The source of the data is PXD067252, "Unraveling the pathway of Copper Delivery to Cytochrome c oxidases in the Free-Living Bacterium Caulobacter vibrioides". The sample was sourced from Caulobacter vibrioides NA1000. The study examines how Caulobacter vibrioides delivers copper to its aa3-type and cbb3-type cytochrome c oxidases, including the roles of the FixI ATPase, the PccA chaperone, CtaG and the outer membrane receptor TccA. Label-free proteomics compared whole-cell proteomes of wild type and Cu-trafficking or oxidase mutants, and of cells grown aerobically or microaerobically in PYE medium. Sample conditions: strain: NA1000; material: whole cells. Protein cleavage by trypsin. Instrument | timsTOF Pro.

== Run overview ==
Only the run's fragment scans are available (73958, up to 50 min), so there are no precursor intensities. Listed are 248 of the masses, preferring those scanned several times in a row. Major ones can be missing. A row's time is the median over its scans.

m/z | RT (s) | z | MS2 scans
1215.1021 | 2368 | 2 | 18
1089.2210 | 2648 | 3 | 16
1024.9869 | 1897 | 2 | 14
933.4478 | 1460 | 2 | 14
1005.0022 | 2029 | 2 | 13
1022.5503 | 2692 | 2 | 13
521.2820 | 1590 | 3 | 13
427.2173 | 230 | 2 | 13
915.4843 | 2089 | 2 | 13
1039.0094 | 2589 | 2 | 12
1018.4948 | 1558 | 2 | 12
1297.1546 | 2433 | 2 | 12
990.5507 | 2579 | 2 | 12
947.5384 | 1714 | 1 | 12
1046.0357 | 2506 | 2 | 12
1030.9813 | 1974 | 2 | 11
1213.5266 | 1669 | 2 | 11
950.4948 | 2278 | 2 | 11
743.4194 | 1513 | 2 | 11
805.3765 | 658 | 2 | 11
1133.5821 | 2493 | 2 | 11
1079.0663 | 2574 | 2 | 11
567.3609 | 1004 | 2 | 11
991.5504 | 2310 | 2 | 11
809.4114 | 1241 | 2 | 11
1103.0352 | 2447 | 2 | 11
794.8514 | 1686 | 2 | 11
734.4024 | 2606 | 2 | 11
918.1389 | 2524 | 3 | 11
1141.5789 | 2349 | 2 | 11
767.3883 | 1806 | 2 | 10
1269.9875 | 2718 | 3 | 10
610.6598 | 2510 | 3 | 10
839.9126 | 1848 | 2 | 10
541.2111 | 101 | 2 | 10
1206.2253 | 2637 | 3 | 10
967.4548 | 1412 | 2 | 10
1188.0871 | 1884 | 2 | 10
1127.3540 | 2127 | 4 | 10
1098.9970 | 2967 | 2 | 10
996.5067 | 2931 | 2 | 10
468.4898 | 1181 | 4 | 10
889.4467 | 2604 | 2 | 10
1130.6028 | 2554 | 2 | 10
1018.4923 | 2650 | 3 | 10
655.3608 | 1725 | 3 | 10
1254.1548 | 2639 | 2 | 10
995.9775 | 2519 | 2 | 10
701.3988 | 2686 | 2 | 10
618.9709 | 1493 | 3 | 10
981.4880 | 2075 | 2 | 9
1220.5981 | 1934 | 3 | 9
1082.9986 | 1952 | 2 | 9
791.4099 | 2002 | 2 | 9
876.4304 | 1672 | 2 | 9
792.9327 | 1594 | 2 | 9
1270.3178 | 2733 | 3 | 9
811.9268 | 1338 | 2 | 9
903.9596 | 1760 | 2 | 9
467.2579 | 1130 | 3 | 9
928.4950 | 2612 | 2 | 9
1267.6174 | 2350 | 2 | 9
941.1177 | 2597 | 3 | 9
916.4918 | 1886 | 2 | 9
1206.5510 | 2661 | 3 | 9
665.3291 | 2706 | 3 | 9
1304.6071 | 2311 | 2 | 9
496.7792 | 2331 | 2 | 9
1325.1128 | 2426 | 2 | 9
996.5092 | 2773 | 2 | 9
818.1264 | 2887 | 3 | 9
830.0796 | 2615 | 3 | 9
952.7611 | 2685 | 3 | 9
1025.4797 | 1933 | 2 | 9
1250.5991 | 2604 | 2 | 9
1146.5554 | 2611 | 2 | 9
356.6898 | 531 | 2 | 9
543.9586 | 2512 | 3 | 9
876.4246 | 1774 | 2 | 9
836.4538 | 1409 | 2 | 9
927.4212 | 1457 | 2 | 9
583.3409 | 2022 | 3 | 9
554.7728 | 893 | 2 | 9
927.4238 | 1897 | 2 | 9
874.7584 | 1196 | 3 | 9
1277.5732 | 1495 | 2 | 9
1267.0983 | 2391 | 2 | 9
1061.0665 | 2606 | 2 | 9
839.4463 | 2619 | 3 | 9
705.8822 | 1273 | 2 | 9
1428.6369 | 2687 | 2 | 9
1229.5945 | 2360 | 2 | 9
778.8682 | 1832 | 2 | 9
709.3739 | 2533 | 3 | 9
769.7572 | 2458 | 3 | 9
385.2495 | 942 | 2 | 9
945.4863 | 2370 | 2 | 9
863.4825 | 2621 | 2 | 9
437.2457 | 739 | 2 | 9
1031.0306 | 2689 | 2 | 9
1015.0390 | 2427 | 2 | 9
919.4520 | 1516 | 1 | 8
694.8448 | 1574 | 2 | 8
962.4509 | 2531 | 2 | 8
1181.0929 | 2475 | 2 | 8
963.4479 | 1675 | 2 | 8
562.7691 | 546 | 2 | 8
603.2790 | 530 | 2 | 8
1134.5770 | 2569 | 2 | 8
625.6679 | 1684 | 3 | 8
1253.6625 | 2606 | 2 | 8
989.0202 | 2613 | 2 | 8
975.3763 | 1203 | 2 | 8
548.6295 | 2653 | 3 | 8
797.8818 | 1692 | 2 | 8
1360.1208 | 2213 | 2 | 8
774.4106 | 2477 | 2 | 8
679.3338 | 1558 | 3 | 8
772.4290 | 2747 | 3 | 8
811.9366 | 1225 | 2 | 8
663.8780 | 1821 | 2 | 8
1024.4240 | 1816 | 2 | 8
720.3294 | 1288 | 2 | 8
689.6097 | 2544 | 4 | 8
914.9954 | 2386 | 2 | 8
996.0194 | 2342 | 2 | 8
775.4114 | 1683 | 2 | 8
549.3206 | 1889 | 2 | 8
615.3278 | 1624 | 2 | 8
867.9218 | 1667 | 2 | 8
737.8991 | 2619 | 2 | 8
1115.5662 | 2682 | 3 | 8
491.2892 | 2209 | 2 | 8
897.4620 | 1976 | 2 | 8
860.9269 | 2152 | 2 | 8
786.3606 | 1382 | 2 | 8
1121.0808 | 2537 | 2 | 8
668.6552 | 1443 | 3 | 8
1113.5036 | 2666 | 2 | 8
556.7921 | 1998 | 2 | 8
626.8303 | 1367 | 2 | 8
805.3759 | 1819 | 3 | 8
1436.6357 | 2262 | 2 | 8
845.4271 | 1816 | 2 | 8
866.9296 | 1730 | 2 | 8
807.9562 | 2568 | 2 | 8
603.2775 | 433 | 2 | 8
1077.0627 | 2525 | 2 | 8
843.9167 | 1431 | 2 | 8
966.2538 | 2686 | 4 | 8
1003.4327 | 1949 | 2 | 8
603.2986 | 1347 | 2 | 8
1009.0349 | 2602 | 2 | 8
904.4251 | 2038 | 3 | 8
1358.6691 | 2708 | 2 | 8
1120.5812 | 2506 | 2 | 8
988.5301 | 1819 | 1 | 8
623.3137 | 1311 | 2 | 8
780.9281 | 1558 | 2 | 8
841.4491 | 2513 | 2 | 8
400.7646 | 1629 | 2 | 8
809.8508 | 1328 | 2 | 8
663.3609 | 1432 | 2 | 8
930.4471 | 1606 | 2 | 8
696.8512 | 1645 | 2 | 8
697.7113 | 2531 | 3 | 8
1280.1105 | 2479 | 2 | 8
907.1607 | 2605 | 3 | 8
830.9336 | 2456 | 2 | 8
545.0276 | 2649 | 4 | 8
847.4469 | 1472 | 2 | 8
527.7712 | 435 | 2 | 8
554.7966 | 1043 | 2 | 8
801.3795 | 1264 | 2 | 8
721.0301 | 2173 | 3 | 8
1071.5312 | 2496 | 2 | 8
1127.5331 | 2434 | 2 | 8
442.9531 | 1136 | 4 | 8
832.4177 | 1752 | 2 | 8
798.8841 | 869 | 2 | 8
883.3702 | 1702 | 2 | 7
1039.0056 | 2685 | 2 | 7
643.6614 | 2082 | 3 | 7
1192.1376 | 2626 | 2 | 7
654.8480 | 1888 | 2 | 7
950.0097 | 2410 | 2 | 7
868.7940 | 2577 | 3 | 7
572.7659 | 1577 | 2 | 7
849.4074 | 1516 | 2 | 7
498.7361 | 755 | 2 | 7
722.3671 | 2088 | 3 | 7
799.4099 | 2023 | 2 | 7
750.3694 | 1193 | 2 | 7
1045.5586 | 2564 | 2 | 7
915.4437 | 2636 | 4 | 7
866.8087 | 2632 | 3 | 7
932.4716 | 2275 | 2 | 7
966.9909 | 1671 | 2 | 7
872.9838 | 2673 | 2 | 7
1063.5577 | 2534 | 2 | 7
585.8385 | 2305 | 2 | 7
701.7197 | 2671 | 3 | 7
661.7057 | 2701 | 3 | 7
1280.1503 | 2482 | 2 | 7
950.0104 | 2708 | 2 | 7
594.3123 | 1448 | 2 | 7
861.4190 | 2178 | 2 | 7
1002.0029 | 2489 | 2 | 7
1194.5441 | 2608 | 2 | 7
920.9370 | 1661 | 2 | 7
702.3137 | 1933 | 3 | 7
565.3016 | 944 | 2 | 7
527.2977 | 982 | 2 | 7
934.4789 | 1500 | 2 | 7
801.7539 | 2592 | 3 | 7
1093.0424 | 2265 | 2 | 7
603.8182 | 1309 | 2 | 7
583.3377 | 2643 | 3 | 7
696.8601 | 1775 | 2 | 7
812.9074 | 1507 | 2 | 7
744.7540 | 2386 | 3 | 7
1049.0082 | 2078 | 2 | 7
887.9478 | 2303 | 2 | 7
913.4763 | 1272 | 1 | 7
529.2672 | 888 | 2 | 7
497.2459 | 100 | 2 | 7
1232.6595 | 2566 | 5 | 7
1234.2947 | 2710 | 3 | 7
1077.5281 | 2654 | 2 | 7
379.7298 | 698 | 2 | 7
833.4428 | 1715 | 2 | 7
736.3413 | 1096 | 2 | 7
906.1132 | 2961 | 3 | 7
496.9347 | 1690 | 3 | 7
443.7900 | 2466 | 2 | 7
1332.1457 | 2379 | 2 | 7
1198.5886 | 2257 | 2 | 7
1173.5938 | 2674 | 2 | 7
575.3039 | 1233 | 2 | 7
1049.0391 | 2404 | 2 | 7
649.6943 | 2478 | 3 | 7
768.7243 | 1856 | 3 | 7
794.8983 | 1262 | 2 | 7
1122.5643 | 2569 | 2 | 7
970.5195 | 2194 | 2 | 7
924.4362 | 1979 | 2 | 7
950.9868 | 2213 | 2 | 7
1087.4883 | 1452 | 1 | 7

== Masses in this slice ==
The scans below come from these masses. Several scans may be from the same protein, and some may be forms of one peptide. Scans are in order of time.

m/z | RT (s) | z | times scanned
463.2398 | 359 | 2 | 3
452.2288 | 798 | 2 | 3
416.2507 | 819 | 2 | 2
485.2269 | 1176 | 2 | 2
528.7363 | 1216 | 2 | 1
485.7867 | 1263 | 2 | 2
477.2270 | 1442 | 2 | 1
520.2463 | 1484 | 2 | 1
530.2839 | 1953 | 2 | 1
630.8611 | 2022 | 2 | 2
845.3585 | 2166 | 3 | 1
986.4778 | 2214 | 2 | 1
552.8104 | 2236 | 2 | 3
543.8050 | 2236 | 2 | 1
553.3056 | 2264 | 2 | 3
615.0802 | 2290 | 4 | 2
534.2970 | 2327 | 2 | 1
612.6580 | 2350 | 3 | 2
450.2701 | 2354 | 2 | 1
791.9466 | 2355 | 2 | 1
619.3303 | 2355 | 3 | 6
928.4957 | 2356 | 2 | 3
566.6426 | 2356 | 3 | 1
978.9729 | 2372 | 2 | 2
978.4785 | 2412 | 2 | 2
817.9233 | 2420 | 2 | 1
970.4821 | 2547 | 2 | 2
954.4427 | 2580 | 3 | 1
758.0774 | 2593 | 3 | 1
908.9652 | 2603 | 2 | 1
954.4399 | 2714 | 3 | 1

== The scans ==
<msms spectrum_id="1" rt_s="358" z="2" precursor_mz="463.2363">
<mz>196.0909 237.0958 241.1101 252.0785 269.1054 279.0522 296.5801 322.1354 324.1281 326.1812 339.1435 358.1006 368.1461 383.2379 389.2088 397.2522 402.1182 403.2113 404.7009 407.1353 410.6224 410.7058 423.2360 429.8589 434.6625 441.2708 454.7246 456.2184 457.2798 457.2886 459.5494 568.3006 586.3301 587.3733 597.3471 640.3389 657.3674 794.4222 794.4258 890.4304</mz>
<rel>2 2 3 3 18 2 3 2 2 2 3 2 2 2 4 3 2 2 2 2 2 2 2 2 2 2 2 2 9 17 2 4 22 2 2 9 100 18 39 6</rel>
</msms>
Interpreted peaks:
457.2886 y4
586.3301 y5 +E
657.3674 y6 +A
794.4258 y7 +H
269.1054 b2 +MH
383.2379 y3-NH3
640.3389 y6-NH3
322.1354 b3-H2O
241.1101 a2
454.7246 prec-NH3²⁺
Candidate peptides:
* MHAEGPKR, probability 99%
Source protein: DNA-directed RNA polymerase subunit alpha (rpoA, B8H4F8)

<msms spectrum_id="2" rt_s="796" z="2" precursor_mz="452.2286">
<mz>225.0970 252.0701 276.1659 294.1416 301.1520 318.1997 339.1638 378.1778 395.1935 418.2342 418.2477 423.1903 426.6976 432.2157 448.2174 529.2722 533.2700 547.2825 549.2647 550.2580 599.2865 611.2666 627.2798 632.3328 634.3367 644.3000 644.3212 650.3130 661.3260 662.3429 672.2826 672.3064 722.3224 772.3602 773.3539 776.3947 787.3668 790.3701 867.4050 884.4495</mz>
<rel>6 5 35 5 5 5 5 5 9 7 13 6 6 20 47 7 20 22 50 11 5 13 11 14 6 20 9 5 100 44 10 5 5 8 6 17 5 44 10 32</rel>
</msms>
Interpreted peaks:
432.2157 y4
533.2700 y5 +T
661.3260 y7 +GA
790.3701 y8 +E
294.1416 y6-NH3²⁺
644.3000 y7-NH3
772.3602 y8-H2O
773.3539 y8-NH3
301.1520 internal-GATA
Candidate peptides:
* LEGATAEGR, probability 99%
Source protein: DNA primase (dnaG, A0A0H3CCD7)

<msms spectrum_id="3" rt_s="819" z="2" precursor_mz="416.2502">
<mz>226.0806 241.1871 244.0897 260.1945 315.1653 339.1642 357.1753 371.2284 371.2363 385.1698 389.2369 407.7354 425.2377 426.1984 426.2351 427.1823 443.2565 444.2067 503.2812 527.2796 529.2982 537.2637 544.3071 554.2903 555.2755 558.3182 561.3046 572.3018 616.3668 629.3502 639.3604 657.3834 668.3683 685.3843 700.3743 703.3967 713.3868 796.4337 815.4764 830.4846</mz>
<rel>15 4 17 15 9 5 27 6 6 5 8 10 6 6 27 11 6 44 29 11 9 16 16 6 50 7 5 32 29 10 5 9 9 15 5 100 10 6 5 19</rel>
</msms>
Interpreted peaks:
260.1945 y2 +IK
389.2369 y3 +E
503.2812 y4 +N
616.3668 y5 +L
703.3967 y6 +S
443.2565 b4
572.3018 b5 +E
685.3843 b6 +I
371.2284 y3-H2O
426.2351 b4-NH3
554.2903 b5-H2O
555.2755 b5-NH3
668.3683 b6-NH3
544.3071 a5
407.7354 prec-NH3²⁺
226.0806 internal-NE-H2O
244.0897 internal-NE
315.1653 internal-SLN
339.1642 internal-LNE-H2O
357.1753 internal-LNE
444.2067 internal-SLNE
Candidate peptides:
* KSLNEIK, probability 99%
Source protein: DNA-directed RNA polymerase subunit alpha (rpoA, B8H4F8)

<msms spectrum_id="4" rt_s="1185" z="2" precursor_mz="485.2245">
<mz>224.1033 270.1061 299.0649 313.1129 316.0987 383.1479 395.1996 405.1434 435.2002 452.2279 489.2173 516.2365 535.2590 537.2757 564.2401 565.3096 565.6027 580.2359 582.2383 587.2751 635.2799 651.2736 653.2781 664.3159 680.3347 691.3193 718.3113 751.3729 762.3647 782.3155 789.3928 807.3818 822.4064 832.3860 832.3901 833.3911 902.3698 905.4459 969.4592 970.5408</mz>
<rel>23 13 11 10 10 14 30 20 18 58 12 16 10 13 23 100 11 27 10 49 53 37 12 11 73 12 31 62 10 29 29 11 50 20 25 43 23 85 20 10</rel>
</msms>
Interpreted peaks:
395.1996 y3 +YGR
452.2279 y4 +G
565.3096 y5 +L
680.3347 y6 +D
751.3729 y7 +A
822.4064 y8 +A
405.1434 b4
435.2002 y4-NH3
Candidate peptides:
* M(ox)AADLGYGR, probability 99%
Source protein: Universal stress protein family (CCNA_01519, A0A0H3C898)

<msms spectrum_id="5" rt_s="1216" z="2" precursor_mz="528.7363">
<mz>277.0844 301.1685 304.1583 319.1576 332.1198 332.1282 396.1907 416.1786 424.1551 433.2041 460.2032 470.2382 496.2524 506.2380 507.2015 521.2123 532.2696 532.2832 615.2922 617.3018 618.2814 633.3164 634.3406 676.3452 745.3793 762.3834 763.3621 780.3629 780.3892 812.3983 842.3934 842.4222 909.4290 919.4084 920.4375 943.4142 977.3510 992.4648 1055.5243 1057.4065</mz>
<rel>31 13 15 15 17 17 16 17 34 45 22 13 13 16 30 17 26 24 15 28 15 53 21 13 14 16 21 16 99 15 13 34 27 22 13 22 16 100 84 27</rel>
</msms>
Interpreted peaks:
319.1576 y3 +N(deam)GK
433.2041 y4 +N
532.2696 y5 +V
633.3164 y6 +T
780.3892 y7 +F
909.4290 y8 +E
277.0844 b2 +M(ox)E
424.1551 b3 +F
416.1786 y4-NH3
762.3834 y7-H2O
763.3621 y7-NH3
Candidate peptides:
* M(ox)EFTVNN(deam)GK, probability 85%
* M(ox)EFTVN(deam)NGK, probability 5%
Source protein: DNA-directed RNA polymerase subunit alpha (rpoA, B8H4F8)

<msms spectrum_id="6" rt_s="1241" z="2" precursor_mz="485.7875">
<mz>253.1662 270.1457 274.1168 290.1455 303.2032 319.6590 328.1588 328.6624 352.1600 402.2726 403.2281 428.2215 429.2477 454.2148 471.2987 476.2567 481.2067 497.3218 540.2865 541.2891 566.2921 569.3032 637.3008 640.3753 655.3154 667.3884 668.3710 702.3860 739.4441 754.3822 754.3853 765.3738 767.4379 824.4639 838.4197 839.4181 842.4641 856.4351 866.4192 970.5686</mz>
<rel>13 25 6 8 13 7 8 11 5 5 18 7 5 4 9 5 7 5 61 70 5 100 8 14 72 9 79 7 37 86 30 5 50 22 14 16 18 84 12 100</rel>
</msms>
Interpreted peaks:
303.2032 y3 +VGK
402.2726 y4 +V
429.2477 y8²⁺
569.3032 b5
668.3710 b6 +V
767.4379 b7 +V
824.4639 b8 +G
253.1662 b2-NH3
640.3753 a6
739.4441 a7
970.5686 prec
Candidate peptides:
* LRPSDVVGK, probability 99%
Source protein: DNA primase (dnaG, A0A0H3CCD7)
Probably mixed in: LTVDHLDR/2 at m/z 484.76, with y2 290.1455, y3 403.2281, y4 540.2865, b5 566.2921, y5 655.3154, y6 754.3853

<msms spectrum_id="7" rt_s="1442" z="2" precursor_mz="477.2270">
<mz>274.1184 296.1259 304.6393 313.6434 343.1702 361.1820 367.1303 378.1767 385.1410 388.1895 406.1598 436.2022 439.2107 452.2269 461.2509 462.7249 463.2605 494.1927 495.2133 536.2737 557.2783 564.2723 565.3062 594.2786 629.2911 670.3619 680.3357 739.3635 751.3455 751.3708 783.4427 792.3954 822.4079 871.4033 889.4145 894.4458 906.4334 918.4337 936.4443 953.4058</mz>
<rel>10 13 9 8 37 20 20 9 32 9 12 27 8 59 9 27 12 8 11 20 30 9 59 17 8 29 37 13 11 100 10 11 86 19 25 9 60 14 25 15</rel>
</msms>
Relative to scan 4, this peptide measures about 16.00 Da lighter. Shared peaks include scan 4's y4, y5, y6, y7 and y8.
Interpreted peaks:
452.2269 y4
565.3062 y5 +L
680.3357 y6 +D
751.3708 y7 +A
822.4079 y8 +A
274.1184 b3 +MAA
378.1767 y3-NH3
Candidate peptides:
* MAADLGYGR, probability 99%
Source protein: Universal stress protein family (CCNA_01519, A0A0H3C898)

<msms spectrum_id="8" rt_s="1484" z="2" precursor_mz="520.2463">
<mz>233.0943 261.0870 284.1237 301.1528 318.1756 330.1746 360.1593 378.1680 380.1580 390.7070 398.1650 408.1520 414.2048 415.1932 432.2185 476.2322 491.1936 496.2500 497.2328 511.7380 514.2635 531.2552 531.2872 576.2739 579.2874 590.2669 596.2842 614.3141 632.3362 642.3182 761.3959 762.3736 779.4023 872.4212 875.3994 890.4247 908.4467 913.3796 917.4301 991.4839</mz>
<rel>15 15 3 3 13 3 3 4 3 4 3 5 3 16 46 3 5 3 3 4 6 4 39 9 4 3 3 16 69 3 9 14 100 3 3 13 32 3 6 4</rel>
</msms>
Interpreted peaks:
318.1756 y3 +NGK
432.2185 y4 +N
531.2872 y5 +V
632.3362 y6 +T
779.4023 y7 +F
908.4467 y8 +E
261.0870 b2 +ME
408.1520 b3 +F
301.1528 y3-NH3
414.2048 y4-H2O
415.1932 y4-NH3
514.2635 y5-NH3
614.3141 y6-H2O
761.3959 y7-H2O
762.3736 y7-NH3
890.4247 y8-H2O
491.1936 b4-H2O
590.2669 b5-H2O
233.0943 a2
380.1580 a3
511.7380 prec-NH3²⁺
Candidate peptides:
* MEFTVNNGK, probability 99%
Source protein: DNA-directed RNA polymerase subunit alpha (rpoA, B8H4F8)

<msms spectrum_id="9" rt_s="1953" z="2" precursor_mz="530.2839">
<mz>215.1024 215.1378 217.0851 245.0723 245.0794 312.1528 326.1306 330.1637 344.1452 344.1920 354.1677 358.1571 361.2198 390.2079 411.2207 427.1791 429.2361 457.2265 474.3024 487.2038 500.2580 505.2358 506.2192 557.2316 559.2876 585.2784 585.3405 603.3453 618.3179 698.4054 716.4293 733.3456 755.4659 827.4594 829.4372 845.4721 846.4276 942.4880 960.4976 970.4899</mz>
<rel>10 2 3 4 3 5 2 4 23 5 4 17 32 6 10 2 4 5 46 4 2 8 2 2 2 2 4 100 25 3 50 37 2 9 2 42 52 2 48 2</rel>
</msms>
Interpreted peaks:
361.2198 y3 +SVR
474.3024 y4 +L
603.3453 y5 +E
716.4293 y6 +L
845.4721 y7 +E
960.4976 y8 +D
215.1024 b2 +VD
344.1452 b3 +E
457.2265 b4 +L
344.1920 y3-NH3
585.3405 y5-H2O
827.4594 y7-H2O
942.4880 y8-H2O
326.1306 b3-H2O
429.2361 a4
312.1528 internal-ELS-H2O
330.1637 internal-ELS
487.2038 internal-DELE
Candidate peptides:
* VDELELSVR, probability 90%
Source protein: DNA-directed RNA polymerase subunit alpha (rpoA, B8H4F8)
Probably mixed in: TLLDIDNTR/2 at m/z 530.78, with b2 215.1378, y3 390.2079, y4 505.2358, y5 618.3179, y6 733.3456, y7 846.4276

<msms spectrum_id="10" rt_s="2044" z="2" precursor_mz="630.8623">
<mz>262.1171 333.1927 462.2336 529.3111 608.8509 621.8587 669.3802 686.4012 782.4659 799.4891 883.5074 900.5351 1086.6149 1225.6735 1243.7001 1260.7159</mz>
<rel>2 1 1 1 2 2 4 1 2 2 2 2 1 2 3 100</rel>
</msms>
Interpreted peaks:
686.4012 y6
799.4891 y7 +L
900.5351 y8 +T
262.1171 b3 +GFG
462.2336 b5 +VT
1086.6149 b11
669.3802 y6-NH3
782.4659 y7-NH3
883.5074 y8-NH3
621.8587 prec-H2O²⁺
1260.7159 prec
Candidate peptides:
* GFGVTLGNALRR, probability 90%
Source protein: DNA-directed RNA polymerase subunit alpha (rpoA, B8H4F8)

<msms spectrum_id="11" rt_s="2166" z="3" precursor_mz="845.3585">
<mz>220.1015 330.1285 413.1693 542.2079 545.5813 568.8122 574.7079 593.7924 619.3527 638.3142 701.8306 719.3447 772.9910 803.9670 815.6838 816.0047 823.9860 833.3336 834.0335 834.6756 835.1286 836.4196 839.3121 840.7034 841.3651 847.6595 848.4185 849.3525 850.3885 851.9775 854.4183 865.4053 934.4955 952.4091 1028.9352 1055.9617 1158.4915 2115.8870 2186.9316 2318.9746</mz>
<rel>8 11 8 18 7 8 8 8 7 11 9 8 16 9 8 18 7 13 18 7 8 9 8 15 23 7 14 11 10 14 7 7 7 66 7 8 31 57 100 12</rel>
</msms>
Interpreted peaks:
719.3447 b14²⁺
850.3885 b16²⁺ +MM
952.4091 b18²⁺ +GM(ox)
2115.8870 b20 +PD
2186.9316 b21 +A
1158.4915 b22²⁺ +E
330.1285 y3-H2O
841.3651 b16-H2O²⁺
413.1693 internal-PDAE
542.2079 internal-PDAEE
Candidate peptides:
* STTGEVVHVDAGFHMMGM(ox)PDAEEA, probability 75%
* STTGEVVHVDAGFHM(ox)MGMPDAEEA, probability 5%
* STTGEVVHVDAGFHMM(ox)GMPDAEEA, probability 5%
Source protein: Enoyl-[acyl-carrier-protein] reductase [NADH] (fabI, A0A0H3CEH0)

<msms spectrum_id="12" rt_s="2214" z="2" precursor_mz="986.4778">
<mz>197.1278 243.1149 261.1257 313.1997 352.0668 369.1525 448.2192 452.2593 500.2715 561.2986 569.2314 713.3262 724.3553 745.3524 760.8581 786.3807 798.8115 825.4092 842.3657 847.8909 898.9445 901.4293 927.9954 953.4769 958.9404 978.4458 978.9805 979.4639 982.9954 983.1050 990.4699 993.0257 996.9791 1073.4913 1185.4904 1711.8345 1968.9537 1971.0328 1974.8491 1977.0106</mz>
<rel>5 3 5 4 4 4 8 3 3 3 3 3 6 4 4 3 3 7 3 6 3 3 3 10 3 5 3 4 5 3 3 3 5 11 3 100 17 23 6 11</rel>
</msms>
Interpreted peaks:
448.2192 y4
561.2986 y5 +L
724.3553 y6 +Y
825.4092 y7 +T
1073.4913 y9 +TM(ox)
1711.8345 y16
261.1257 b2 +LM(ox)
786.3807 b8
197.1278 b2-CH4SO
243.1149 b2-H2O
569.2314 b6-NH3
Candidate peptides:
* LM(ox)PNGGSLITM(ox)TYLGSER, probability 45%
* IM(ox)PNGGSLITM(ox)TYLGSER, probability 45%
Source protein: Enoyl-[acyl-carrier-protein] reductase [NADH] (fabI, A0A0H3CEH0)

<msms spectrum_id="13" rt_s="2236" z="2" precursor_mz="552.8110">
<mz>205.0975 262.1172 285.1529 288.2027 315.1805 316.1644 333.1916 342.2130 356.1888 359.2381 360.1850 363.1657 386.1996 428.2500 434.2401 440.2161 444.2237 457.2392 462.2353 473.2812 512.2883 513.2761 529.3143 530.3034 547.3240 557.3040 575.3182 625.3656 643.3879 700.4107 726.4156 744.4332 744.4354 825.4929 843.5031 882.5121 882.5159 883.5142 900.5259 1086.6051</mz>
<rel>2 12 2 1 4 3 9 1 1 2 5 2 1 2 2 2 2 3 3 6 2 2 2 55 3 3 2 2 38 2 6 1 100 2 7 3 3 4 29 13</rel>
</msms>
Compared with scan 10, the neutral mass is about 156.10 Da lighter. Recurring here: that scan's b3 and b5. Shifted by that mass: that scan's y6 to 530.3034 (y5 here), y7 to 643.3879 (y6 here), y8 to 744.4354 (y7 here).
Interpreted peaks:
288.2027 y2 +LR
359.2381 y3 +A
473.2812 y4 +N
530.3034 y5 +G
643.3879 y6 +L
744.4354 y7 +T
843.5031 y8 +V
900.5259 y9 +G
205.0975 b2 +GF
262.1172 b3 +G
462.2353 b5 +VT
575.3182 b6 +L
342.2130 y3-NH3
513.2761 y5-NH3
825.4929 y8-H2O
882.5159 y9-H2O
444.2237 b5-H2O
557.3040 b6-H2O
434.2401 a5
547.3240 a6
285.1529 internal-LGN
Candidate peptides:
* GFGVTLGNALR, probability 99%
Source protein: DNA-directed RNA polymerase subunit alpha (rpoA, B8H4F8)

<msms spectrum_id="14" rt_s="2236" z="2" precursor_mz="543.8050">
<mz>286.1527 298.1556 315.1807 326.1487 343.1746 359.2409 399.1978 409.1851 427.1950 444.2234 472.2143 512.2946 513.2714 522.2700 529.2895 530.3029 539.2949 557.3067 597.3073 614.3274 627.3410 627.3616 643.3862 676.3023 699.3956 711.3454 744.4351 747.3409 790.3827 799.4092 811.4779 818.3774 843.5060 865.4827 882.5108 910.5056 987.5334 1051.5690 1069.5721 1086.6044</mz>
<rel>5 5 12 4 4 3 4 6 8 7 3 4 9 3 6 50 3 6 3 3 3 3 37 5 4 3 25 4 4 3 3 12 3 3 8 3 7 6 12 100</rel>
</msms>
Interpreted peaks: nothing assigned
Candidate peptides: none found

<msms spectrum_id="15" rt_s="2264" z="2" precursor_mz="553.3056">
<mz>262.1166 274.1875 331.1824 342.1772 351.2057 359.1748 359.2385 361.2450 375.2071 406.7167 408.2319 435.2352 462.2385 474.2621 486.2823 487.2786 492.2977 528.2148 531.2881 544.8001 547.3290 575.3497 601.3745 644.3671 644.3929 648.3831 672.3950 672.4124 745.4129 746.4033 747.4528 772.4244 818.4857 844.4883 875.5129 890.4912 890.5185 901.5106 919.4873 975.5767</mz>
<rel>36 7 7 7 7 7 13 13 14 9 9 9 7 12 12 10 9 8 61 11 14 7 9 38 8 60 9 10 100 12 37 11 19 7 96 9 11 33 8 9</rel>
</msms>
Compared with scan 13, the neutral mass is about 0.99 Da heavier. Recurring here: that scan's b3, b5 and y3. Shifted by that mass: scan 13's y4 to 474.2621, y5 to 531.2881, y6 to 644.3671, y7 to 745.4129, y8 to 844.4883.
Interpreted peaks:
359.2385 y3 +ALR
474.2621 y4 +N(deam)
531.2881 y5 +G
644.3671 y6 +L
745.4129 y7 +T
844.4883 y8 +V
901.5106 y9 +G
262.1166 b3 +GFG
462.2385 b5 +VT
544.8001 prec-NH3²⁺
Candidate peptides:
* GFGVTLGN(deam)ALR, probability 99%
Source protein: DNA-directed RNA polymerase subunit alpha (rpoA, B8H4F8)

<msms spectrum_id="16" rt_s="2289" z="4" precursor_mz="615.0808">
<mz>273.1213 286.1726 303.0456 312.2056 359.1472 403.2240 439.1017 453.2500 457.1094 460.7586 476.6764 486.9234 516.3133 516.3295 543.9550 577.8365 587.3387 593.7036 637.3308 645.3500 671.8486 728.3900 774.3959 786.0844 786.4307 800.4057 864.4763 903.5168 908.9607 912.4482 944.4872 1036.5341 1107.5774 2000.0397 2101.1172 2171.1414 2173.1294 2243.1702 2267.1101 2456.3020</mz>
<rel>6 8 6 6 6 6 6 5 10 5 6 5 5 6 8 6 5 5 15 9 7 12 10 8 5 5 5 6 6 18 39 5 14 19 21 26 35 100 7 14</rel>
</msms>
Interpreted peaks:
403.2240 y3 +LDR
516.3133 y4 +L
645.3500 y5 +E
774.3959 y6 +E
637.3308 y10²⁺
2000.0397 y17
2101.1172 y18 +T
2243.1702 y20 +AA
786.0844 y21³⁺ +L
286.1726 b3 +TLA
273.1213 y2-NH3
Candidate peptides:
* TLAATIADKDLAHAYKEELLDR, probability 90%
Source protein: DNA primase (dnaG, A0A0H3CCD7)

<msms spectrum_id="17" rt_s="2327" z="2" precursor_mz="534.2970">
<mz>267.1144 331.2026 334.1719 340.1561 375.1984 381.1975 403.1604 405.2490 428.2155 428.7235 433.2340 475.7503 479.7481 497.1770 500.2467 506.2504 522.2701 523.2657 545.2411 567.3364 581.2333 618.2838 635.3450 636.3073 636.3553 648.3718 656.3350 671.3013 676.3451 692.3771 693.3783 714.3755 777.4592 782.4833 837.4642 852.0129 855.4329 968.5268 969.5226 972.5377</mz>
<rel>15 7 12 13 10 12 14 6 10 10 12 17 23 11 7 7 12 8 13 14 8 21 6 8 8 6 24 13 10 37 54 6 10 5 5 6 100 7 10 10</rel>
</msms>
Interpreted peaks:
375.1984 y3 +EAR
522.2701 y4 +F
635.3450 y5 +L
692.3771 y6 +G
855.4329 y7 +Y
428.2155 y7²⁺
968.5268 y8 +L
475.7503 y8-H2O²⁺
Candidate peptides:
* VLYGLFEAR, probability 99%
Source protein: DNA primase (dnaG, A0A0H3CCD7)

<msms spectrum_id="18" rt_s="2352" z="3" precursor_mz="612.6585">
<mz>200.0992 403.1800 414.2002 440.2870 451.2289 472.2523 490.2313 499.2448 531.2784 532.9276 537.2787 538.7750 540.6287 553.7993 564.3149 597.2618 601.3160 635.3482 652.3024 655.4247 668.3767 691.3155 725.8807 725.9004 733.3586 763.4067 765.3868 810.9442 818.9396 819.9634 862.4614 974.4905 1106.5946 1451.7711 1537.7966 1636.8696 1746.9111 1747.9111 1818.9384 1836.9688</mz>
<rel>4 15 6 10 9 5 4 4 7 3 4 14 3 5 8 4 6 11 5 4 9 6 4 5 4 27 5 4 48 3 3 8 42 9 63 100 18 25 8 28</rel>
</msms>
Interpreted peaks:
451.2289 y3 +FER
564.3149 y4 +L
635.3482 y5 +A
763.4067 y6 +Q
862.4614 y7 +V
1106.5946 y9 +PF
553.7993 y9²⁺
668.3767 y11²⁺ +TK
725.8807 y12²⁺ +D
1537.7966 y13 +S
1636.8696 y14 +V
818.9396 y14²⁺
200.0992 b2 +AQ
974.4905 b9
537.2787 b10²⁺ +V
601.3160 b11²⁺ +Q
1746.9111 y15-H2O
1747.9111 y15-NH3
403.1800 internal-VSDT
472.2523 internal-PFVQ
Candidate peptides:
* AQVSDTKPFVQALFER, probability 99%
Source protein: DNA primase (dnaG, A0A0H3CCD7)

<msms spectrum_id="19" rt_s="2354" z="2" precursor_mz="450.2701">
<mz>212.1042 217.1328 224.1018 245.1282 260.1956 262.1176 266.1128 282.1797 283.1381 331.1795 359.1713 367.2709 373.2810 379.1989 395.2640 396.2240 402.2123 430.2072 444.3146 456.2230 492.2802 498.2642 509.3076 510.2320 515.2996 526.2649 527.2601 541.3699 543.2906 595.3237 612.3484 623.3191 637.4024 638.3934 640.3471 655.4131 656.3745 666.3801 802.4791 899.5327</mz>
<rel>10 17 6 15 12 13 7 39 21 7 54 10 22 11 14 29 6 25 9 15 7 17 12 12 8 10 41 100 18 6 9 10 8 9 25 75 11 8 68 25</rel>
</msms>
Interpreted peaks:
260.1956 y2 +LK
373.2810 y3 +L
444.3146 y4 +A
541.3699 y5 +P
655.4131 y6 +N
802.4791 y7 +F
245.1282 b2 +PF
359.1713 b3 +N
456.2230 b4 +P
527.2601 b5 +A
640.3471 b6 +L
638.3934 y6-NH3
510.2320 b5-NH3
623.3191 b6-NH3
217.1328 a2
331.1795 a3
612.3484 a6
899.5327 prec
212.1042 internal-NP
262.1176 internal-FN
282.1797 internal-PAL
283.1381 internal-NPA
395.2640 internal-PALL
396.2240 internal-NPAL
430.2072 internal-FNPA
Candidate peptides:
* PFNPALLK, probability 99%
Source protein: DNA-directed RNA polymerase subunit alpha (rpoA, B8H4F8)

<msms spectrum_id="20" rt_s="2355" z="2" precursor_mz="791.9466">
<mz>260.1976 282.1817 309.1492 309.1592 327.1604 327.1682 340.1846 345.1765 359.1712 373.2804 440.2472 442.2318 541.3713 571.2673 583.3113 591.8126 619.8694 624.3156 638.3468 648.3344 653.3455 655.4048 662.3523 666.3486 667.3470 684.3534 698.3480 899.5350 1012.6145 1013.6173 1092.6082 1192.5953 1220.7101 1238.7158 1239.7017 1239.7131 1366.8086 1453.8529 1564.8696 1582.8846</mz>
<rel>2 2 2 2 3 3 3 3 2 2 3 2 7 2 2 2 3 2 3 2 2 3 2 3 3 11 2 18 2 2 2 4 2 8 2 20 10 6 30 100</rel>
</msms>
Compared with scan 19, this peptide measures about 683.35 Da heavier. The peaks in common include that scan's y2, y3, y5 and y6.
Interpreted peaks:
260.1976 y2 +LK
373.2804 y3 +L
541.3713 y5 +PA
655.4048 y6 +N
899.5350 y8 +PF
1012.6145 y9 +L
1238.7158 y11 +PE
619.8694 y11²⁺
1366.8086 y12 +K
1453.8529 y13 +S
345.1765 b3 +ESK
442.2318 b4 +P
571.2673 b5 +E
684.3534 b6 +L
662.3523 b12²⁺
1220.7101 y11-H2O
327.1682 b3-H2O
666.3486 b6-H2O
1192.5953 b11-H2O
653.3455 b12-H2O²⁺
1582.8846 prec
282.1817 internal-PAL
340.1846 internal-PEL
359.1712 internal-PFN
698.3480 internal-PELPFN
1013.6173 y9 13C
Candidate peptides:
* ESKPELPFNPALLK, probability 99%
Source protein: DNA-directed RNA polymerase subunit alpha (rpoA, B8H4F8)

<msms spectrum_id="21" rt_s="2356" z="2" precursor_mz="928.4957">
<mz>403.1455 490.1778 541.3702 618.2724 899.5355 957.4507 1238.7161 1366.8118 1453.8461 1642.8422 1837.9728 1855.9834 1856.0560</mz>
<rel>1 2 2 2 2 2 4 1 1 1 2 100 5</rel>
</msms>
Compared with scan 20, this peptide measures about 273.10 Da heavier. Shared peaks include that scan's y5, y8, y11, y12 and y13. Shifted by that mass: that scan's b3 to 618.2724 (b6 here), b6 to 957.4507 (b9 here).
Interpreted peaks:
541.3702 y5
899.5355 y8 +PFN
1238.7161 y11 +PEL
1366.8118 y12 +K
1453.8461 y13 +S
403.1455 b4
490.1778 b5 +S
618.2724 b6 +K
957.4507 b9 +PEL
1855.9834 prec
Candidate peptides:
* SADESKPELPFNPALLK, probability 90%
Source protein: DNA-directed RNA polymerase subunit alpha (rpoA, B8H4F8)

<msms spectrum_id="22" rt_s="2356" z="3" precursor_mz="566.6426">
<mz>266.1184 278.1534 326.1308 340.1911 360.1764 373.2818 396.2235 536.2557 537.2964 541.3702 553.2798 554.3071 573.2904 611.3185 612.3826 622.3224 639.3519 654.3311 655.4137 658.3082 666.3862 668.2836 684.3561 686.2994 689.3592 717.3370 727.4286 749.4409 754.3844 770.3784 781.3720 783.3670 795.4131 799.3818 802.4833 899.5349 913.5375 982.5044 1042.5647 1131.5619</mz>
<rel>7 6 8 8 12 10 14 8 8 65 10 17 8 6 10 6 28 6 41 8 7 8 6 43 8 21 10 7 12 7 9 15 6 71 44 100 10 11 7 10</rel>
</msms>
Against scan 20, this peptide measures about 115.03 Da heavier. The peaks in common include scan 20's y3, y5, y6 and y8. Shifted by that mass: that scan's b5 to 686.2994 (b6 here), b6 to 799.3818 (b7 here).
Interpreted peaks:
373.2818 y3 +LLK
541.3702 y5 +PA
655.4137 y6 +N
802.4833 y7 +F
899.5349 y8 +P
727.4286 y13²⁺
686.2994 b6
799.3818 b7 +L
668.2836 b6-H2O
781.3720 b7-H2O
658.3082 a6
396.2235 internal-NPAL
Candidate peptides:
* DESKPELPFNPALLK, probability 99%
Source protein: DNA-directed RNA polymerase subunit alpha (rpoA, B8H4F8)

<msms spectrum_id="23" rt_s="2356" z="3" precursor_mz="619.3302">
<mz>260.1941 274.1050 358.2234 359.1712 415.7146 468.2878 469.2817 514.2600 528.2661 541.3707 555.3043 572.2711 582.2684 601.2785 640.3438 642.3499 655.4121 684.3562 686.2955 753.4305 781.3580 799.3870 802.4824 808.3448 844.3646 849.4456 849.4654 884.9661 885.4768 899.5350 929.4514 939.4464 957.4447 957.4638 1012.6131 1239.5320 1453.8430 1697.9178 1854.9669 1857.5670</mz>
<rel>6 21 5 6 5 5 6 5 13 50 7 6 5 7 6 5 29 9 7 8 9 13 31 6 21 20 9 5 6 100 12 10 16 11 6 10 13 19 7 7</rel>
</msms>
The same neutral mass as scan 21, at another charge and at about the same time. Shared peaks include scan 21's b9, y5, y8 and y13.
Interpreted peaks:
260.1941 y2 +LK
541.3707 y5 +PAL
655.4121 y6 +N
802.4824 y7 +F
899.5350 y8 +P
1012.6131 y9 +L
1453.8430 y13
1697.9178 y15 +DE
849.4654 y15²⁺
884.9661 y16²⁺ +A
274.1050 b3 +SAD
844.3646 b8
957.4447 b9 +L
601.2785 b11²⁺ +PF
939.4464 b9-H2O
929.4514 a9
359.1712 internal-PFN
640.3438 internal-PFNPAL
Candidate peptides:
* SADESKPELPFNPALLK, probability 99%
Source protein: DNA-directed RNA polymerase subunit alpha (rpoA, B8H4F8)

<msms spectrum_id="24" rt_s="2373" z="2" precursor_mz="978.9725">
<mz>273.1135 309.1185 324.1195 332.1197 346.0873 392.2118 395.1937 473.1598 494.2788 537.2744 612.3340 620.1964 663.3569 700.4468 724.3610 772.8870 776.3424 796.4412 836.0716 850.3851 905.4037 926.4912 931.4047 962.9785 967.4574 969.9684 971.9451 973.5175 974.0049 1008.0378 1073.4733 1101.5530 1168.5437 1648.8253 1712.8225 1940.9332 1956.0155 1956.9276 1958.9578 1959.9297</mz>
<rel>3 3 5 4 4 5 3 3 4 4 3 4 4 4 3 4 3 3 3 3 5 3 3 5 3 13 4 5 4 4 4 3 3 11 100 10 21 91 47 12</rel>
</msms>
Interpreted peaks: nothing assigned
Candidate peptides: unknown

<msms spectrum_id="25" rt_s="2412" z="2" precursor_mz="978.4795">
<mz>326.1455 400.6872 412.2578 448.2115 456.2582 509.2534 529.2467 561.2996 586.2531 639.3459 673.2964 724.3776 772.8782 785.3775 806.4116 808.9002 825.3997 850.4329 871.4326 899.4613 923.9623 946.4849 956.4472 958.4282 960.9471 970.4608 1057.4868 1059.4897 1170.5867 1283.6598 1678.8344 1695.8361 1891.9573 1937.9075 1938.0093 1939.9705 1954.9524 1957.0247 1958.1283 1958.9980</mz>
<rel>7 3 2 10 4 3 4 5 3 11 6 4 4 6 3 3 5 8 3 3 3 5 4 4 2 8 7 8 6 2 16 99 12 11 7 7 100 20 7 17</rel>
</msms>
Interpreted peaks:
448.2115 y4
561.2996 y5 +L
825.3997 y7 +TY
956.4472 y8 +M
1057.4868 y9 +T
1170.5867 y10 +I
1283.6598 y11 +L
1695.8361 y16
529.2467 b5
673.2964 b7 +GS
899.4613 b9 +LI
1678.8344 y16-NH3
946.4849 prec-CH4SO²⁺
326.1455 internal-PNGG
Candidate peptides:
* LM(ox)PNGGSLITMTYLGSER, probability 50%
* IM(ox)PNGGSLITMTYLGSER, probability 50%
Source protein: Enoyl-[acyl-carrier-protein] reductase [NADH] (fabI, A0A0H3CEH0)

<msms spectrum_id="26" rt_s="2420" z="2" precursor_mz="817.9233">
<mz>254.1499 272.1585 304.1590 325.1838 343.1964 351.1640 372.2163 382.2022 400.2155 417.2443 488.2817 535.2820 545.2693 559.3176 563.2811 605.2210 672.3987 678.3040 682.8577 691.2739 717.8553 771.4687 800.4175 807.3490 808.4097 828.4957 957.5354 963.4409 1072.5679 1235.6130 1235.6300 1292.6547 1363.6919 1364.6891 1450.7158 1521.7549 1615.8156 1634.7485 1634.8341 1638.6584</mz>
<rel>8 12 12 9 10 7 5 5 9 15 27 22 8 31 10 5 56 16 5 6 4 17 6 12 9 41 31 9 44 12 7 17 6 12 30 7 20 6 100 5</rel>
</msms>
Interpreted peaks:
304.1590 y2 +ER
417.2443 y3 +L
488.2817 y4 +A
559.3176 y5 +A
672.3987 y6 +L
771.4687 y7 +V
828.4957 y8 +G
957.5354 y9 +E
1072.5679 y10 +D
1235.6300 y11 +Y
1292.6547 y12 +G
1363.6919 y13 +A
1450.7158 y14 +S
1521.7549 y15 +A
272.1585 b3 +LAS
343.1964 b4 +A
400.2155 b5 +G
563.2811 b6 +Y
678.3040 b7 +D
807.3490 b8 +E
963.4409 b10 +GV
254.1499 b3-H2O
325.1838 b4-H2O
382.2022 b5-H2O
545.2693 b6-H2O
1634.8341 prec
Candidate peptides:
* LASAGYDEGVLAALER, probability 99%
Source protein: DNA primase (dnaG, A0A0H3CCD7)

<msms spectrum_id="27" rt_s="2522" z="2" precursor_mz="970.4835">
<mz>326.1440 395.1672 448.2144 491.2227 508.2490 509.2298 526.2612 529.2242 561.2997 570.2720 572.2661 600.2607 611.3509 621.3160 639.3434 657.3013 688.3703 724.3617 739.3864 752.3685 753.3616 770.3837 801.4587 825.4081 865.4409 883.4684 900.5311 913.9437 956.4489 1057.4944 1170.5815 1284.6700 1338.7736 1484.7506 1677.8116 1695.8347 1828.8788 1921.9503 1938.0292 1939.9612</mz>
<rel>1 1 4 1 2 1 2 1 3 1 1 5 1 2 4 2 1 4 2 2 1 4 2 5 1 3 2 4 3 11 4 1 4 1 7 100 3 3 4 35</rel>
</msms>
Interpreted peaks:
448.2144 y4
561.2997 y5 +L
724.3617 y6 +Y
825.4081 y7 +T
956.4489 y8 +M
1057.4944 y9 +T
1170.5815 y10 +I
1484.7506 y14
1695.8347 y16 +PN
913.9437 y17²⁺ +M
570.2720 b6
657.3013 b7 +S
770.3837 b8 +L
883.4684 b9 +I
1677.8116 y16-H2O
752.3685 b8-H2O
753.3616 b8-NH3
1939.9612 prec
326.1440 internal-PNGG
526.2612 internal-PNGGSL
Candidate peptides:
* LMPNGGSLITMTYLGSER, probability 50%
* IMPNGGSLITMTYLGSER, probability 50%
Source protein: Enoyl-[acyl-carrier-protein] reductase [NADH] (fabI, A0A0H3CEH0)
Probably mixed in: AEEAAGAPLDIVIANAGVTR/2 at m/z 969.52, with b6 529.2242, b7 600.2607, y7 688.3703, y8 801.4587, y9 900.5311, y13 1338.7736

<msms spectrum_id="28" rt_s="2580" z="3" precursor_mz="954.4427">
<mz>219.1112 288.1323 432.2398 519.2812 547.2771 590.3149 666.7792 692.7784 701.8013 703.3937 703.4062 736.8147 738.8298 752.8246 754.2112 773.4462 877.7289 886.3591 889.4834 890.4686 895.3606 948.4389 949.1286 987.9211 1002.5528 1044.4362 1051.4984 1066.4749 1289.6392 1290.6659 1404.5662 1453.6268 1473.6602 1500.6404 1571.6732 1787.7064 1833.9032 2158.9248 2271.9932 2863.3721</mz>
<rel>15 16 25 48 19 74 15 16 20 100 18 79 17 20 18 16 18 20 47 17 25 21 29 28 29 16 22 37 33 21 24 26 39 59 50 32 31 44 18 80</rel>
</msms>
Interpreted peaks:
432.2398 y4
519.2812 y5 +S
590.3149 y6 +A
703.3937 y7 +L
889.4834 y8 +W
1002.5528 y9 +L
1290.6659 y12 +GC(cam)A
219.1112 b2 +AF
1500.6404 b14
1571.6732 b15 +A
2158.9248 b20
2271.9932 b21 +L
288.1323 b3-H2O
692.7784 b13-NH3²⁺
886.3591 b17-NH3²⁺
948.4389 prec-H2O³⁺
Candidate peptides:
* AFSAMKEDTSM(ox)EGVAGC(cam)ALWLASDLGK, probability 50%
* AFSAM(ox)KEDTSMEGVAGC(cam)ALWLASDLGK, probability 40%
Source protein: Enoyl-[acyl-carrier-protein] reductase [NADH] (fabI, A0A0H3CEH0)

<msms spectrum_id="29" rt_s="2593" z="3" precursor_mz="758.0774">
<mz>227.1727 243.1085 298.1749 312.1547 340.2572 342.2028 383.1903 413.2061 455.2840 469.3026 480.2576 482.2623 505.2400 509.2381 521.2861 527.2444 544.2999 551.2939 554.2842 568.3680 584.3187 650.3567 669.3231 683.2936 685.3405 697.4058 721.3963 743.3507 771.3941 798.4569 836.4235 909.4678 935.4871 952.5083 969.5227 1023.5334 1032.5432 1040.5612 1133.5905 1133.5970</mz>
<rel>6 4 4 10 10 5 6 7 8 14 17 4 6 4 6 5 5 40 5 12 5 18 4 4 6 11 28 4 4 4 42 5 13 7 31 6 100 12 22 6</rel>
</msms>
Interpreted peaks:
480.2576 y4
551.2939 y5 +A
650.3567 y6 +V
721.3963 y7 +A
836.4235 y8 +D
935.4871 y9 +V
1032.5432 y10 +P
1133.5970 y11 +T
1023.5334 y20²⁺
227.1727 b2 +LI
340.2572 b3 +L
469.3026 b4 +E
568.3680 b5 +V
697.4058 b6 +E
798.4569 b7 +T
969.5227 b9 +NG
1040.5612 b10 +A
952.5083 b9-NH3
243.1085 internal-NGA
298.1749 internal-VTP
312.1547 internal-PVD
342.2028 internal-LEV
383.1903 internal-PVDA
455.2840 internal-ILEV
482.2623 internal-PVDAV
Candidate peptides:
* LILEVETNGAVTPVDAVAYAAR, probability 99%
Source protein: DNA-directed RNA polymerase subunit alpha (rpoA, B8H4F8)

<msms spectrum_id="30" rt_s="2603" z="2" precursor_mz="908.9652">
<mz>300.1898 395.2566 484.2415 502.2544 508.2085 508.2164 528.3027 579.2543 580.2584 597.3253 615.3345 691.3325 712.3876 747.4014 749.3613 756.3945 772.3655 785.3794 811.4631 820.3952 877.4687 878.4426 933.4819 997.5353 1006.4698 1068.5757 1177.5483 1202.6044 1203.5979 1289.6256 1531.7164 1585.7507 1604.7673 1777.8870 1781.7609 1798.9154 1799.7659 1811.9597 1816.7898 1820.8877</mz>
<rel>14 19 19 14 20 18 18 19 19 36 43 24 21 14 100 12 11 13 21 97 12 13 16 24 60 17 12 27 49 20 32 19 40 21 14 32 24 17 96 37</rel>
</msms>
Interpreted peaks:
508.2164 y4
579.2543 y5 +A
749.3613 y7 +GL
820.3952 y8 +A
1006.4698 y9 +W
1202.6044 y11 +PV
1289.6256 y12 +S
1604.7673 y15 +SLD
300.1898 b3 +VIS
528.3027 b5 +LD
615.3345 b6 +S
712.3876 b7 +P
811.4631 b8 +V
997.5353 b9 +W
1068.5757 b10 +A
756.3945 y8-CH4SO
597.3253 b6-H2O
Candidate peptides:
* VISLDSPVWAGLAM(ox)EGR, probability 99%
Source protein: Universal stress protein family (CCNA_01519, A0A0H3C898)

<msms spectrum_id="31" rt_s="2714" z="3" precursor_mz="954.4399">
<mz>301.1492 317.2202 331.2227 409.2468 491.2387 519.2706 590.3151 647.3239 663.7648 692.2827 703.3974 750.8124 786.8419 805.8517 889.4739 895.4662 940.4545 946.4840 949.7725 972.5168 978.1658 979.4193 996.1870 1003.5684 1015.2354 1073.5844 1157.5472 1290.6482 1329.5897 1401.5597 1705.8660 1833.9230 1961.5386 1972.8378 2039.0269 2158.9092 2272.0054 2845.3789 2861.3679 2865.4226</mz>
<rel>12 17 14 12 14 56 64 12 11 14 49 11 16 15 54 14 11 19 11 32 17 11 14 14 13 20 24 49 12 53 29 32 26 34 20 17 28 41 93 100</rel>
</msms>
Interpreted peaks:
317.2202 y3 +LGK
519.2706 y5 +SD
590.3151 y6 +A
703.3974 y7 +L
889.4739 y8 +W
1073.5844 y10 +AL
1290.6482 y12 +GC(cam)
1401.5597 b13
750.8124 b14²⁺ +V
1972.8378 b19
2158.9092 b20 +W
2272.0054 b21 +L
1329.5897 b25²⁺
979.4193 b9-H2O
663.7648 b12-H2O²⁺
692.2827 b13-H2O²⁺
805.8517 b16-H2O²⁺
Candidate peptides:
* AFSAM(ox)KEDTSMEGVAGC(cam)ALWLASDLGK, probability 75%
* AFSAMKEDTSM(ox)EGVAGC(cam)ALWLASDLGK, probability 15%
Source protein: Enoyl-[acyl-carrier-protein] reductase [NADH] (fabI, A0A0H3CEH0)

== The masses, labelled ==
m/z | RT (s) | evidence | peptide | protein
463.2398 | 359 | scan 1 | MHAEGPKR | rpoA
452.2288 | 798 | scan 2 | LEGATAEGR | dnaG
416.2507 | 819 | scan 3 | KSLNEIK | rpoA
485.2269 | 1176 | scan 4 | M(ox)AADLGYGR | Universal stress protein family (A0A0H3C898)
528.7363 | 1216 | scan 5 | M(ox)EFTVNN(deam)GK (site uncertain) | rpoA
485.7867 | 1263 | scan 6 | LRPSDVVGK | dnaG
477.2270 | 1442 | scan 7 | MAADLGYGR | Universal stress protein family (A0A0H3C898)
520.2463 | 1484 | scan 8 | MEFTVNNGK | rpoA
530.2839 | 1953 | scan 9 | VDELELSVR | rpoA
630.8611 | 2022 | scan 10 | GFGVTLGNALRR | rpoA
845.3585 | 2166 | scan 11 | STTGEVVHVDAGFHMMGM(ox)PDAEEA (site uncertain) | fabI
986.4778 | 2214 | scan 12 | LM(ox)PNGGSLITM(ox)TYLGSER (I or L uncertain) | fabI
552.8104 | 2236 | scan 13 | GFGVTLGNALR | rpoA
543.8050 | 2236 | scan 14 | unlabelled | -
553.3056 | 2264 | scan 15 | GFGVTLGN(deam)ALR | rpoA
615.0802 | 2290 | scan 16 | TLAATIADKDLAHAYKEELLDR | dnaG
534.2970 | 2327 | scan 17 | VLYGLFEAR | dnaG
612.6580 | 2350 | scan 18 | AQVSDTKPFVQALFER | dnaG
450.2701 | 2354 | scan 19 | PFNPALLK | rpoA
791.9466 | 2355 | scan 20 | ESKPELPFNPALLK | rpoA
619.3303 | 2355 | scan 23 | SADESKPELPFNPALLK | rpoA
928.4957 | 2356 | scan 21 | SADESKPELPFNPALLK | rpoA
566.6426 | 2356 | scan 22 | DESKPELPFNPALLK | rpoA
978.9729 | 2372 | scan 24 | unlabelled | -
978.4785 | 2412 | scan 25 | LM(ox)PNGGSLITMTYLGSER (I or L uncertain) | fabI
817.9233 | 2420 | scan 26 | LASAGYDEGVLAALER | dnaG
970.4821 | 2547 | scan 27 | LMPNGGSLITMTYLGSER (I or L uncertain) | fabI
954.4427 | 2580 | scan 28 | AFSAMKEDTSM(ox)EGVAGC(cam)ALWLASDLGK (site uncertain) | fabI
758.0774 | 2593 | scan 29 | LILEVETNGAVTPVDAVAYAAR | rpoA
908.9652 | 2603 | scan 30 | VISLDSPVWAGLAM(ox)EGR | Universal stress protein family (A0A0H3C898)
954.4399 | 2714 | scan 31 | AFSAM(ox)KEDTSMEGVAGC(cam)ALWLASDLGK (site uncertain) | fabI

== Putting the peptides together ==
- Scans 1, 3, 5, 8, 9, 10, 13, 15, 19, 20, 21, 22, 23 and 29: 11 peptides of DNA-directed RNA polymerase subunit alpha (rpoA, B8H4F8). These scans cover residues 37-48, 95-102, 144-152, 200-221, 240-256, 258-266 and 299-305 of its 338 residues.
- Scans 2, 6, 16, 17, 18 and 26: 6 peptides of DNA primase (dnaG, A0A0H3CCD7). These scans cover residues 15-23, 242-250, 363-378, 400-421, 460-468 and 539-554 of its 643 residues.
- Scans 4, 7 and 30: 2 peptides of Universal stress protein family (CCNA_01519, A0A0H3C898). These scans cover residues 80-88 and 91-107 of its 270 residues.
- Scans 11, 12, 25, 27, 28 and 31: 3 peptides of Enoyl-[acyl-carrier-protein] reductase [NADH] (fabI, A0A0H3CEH0). These scans cover residues 143-160 and 221-271 of its 271 residues.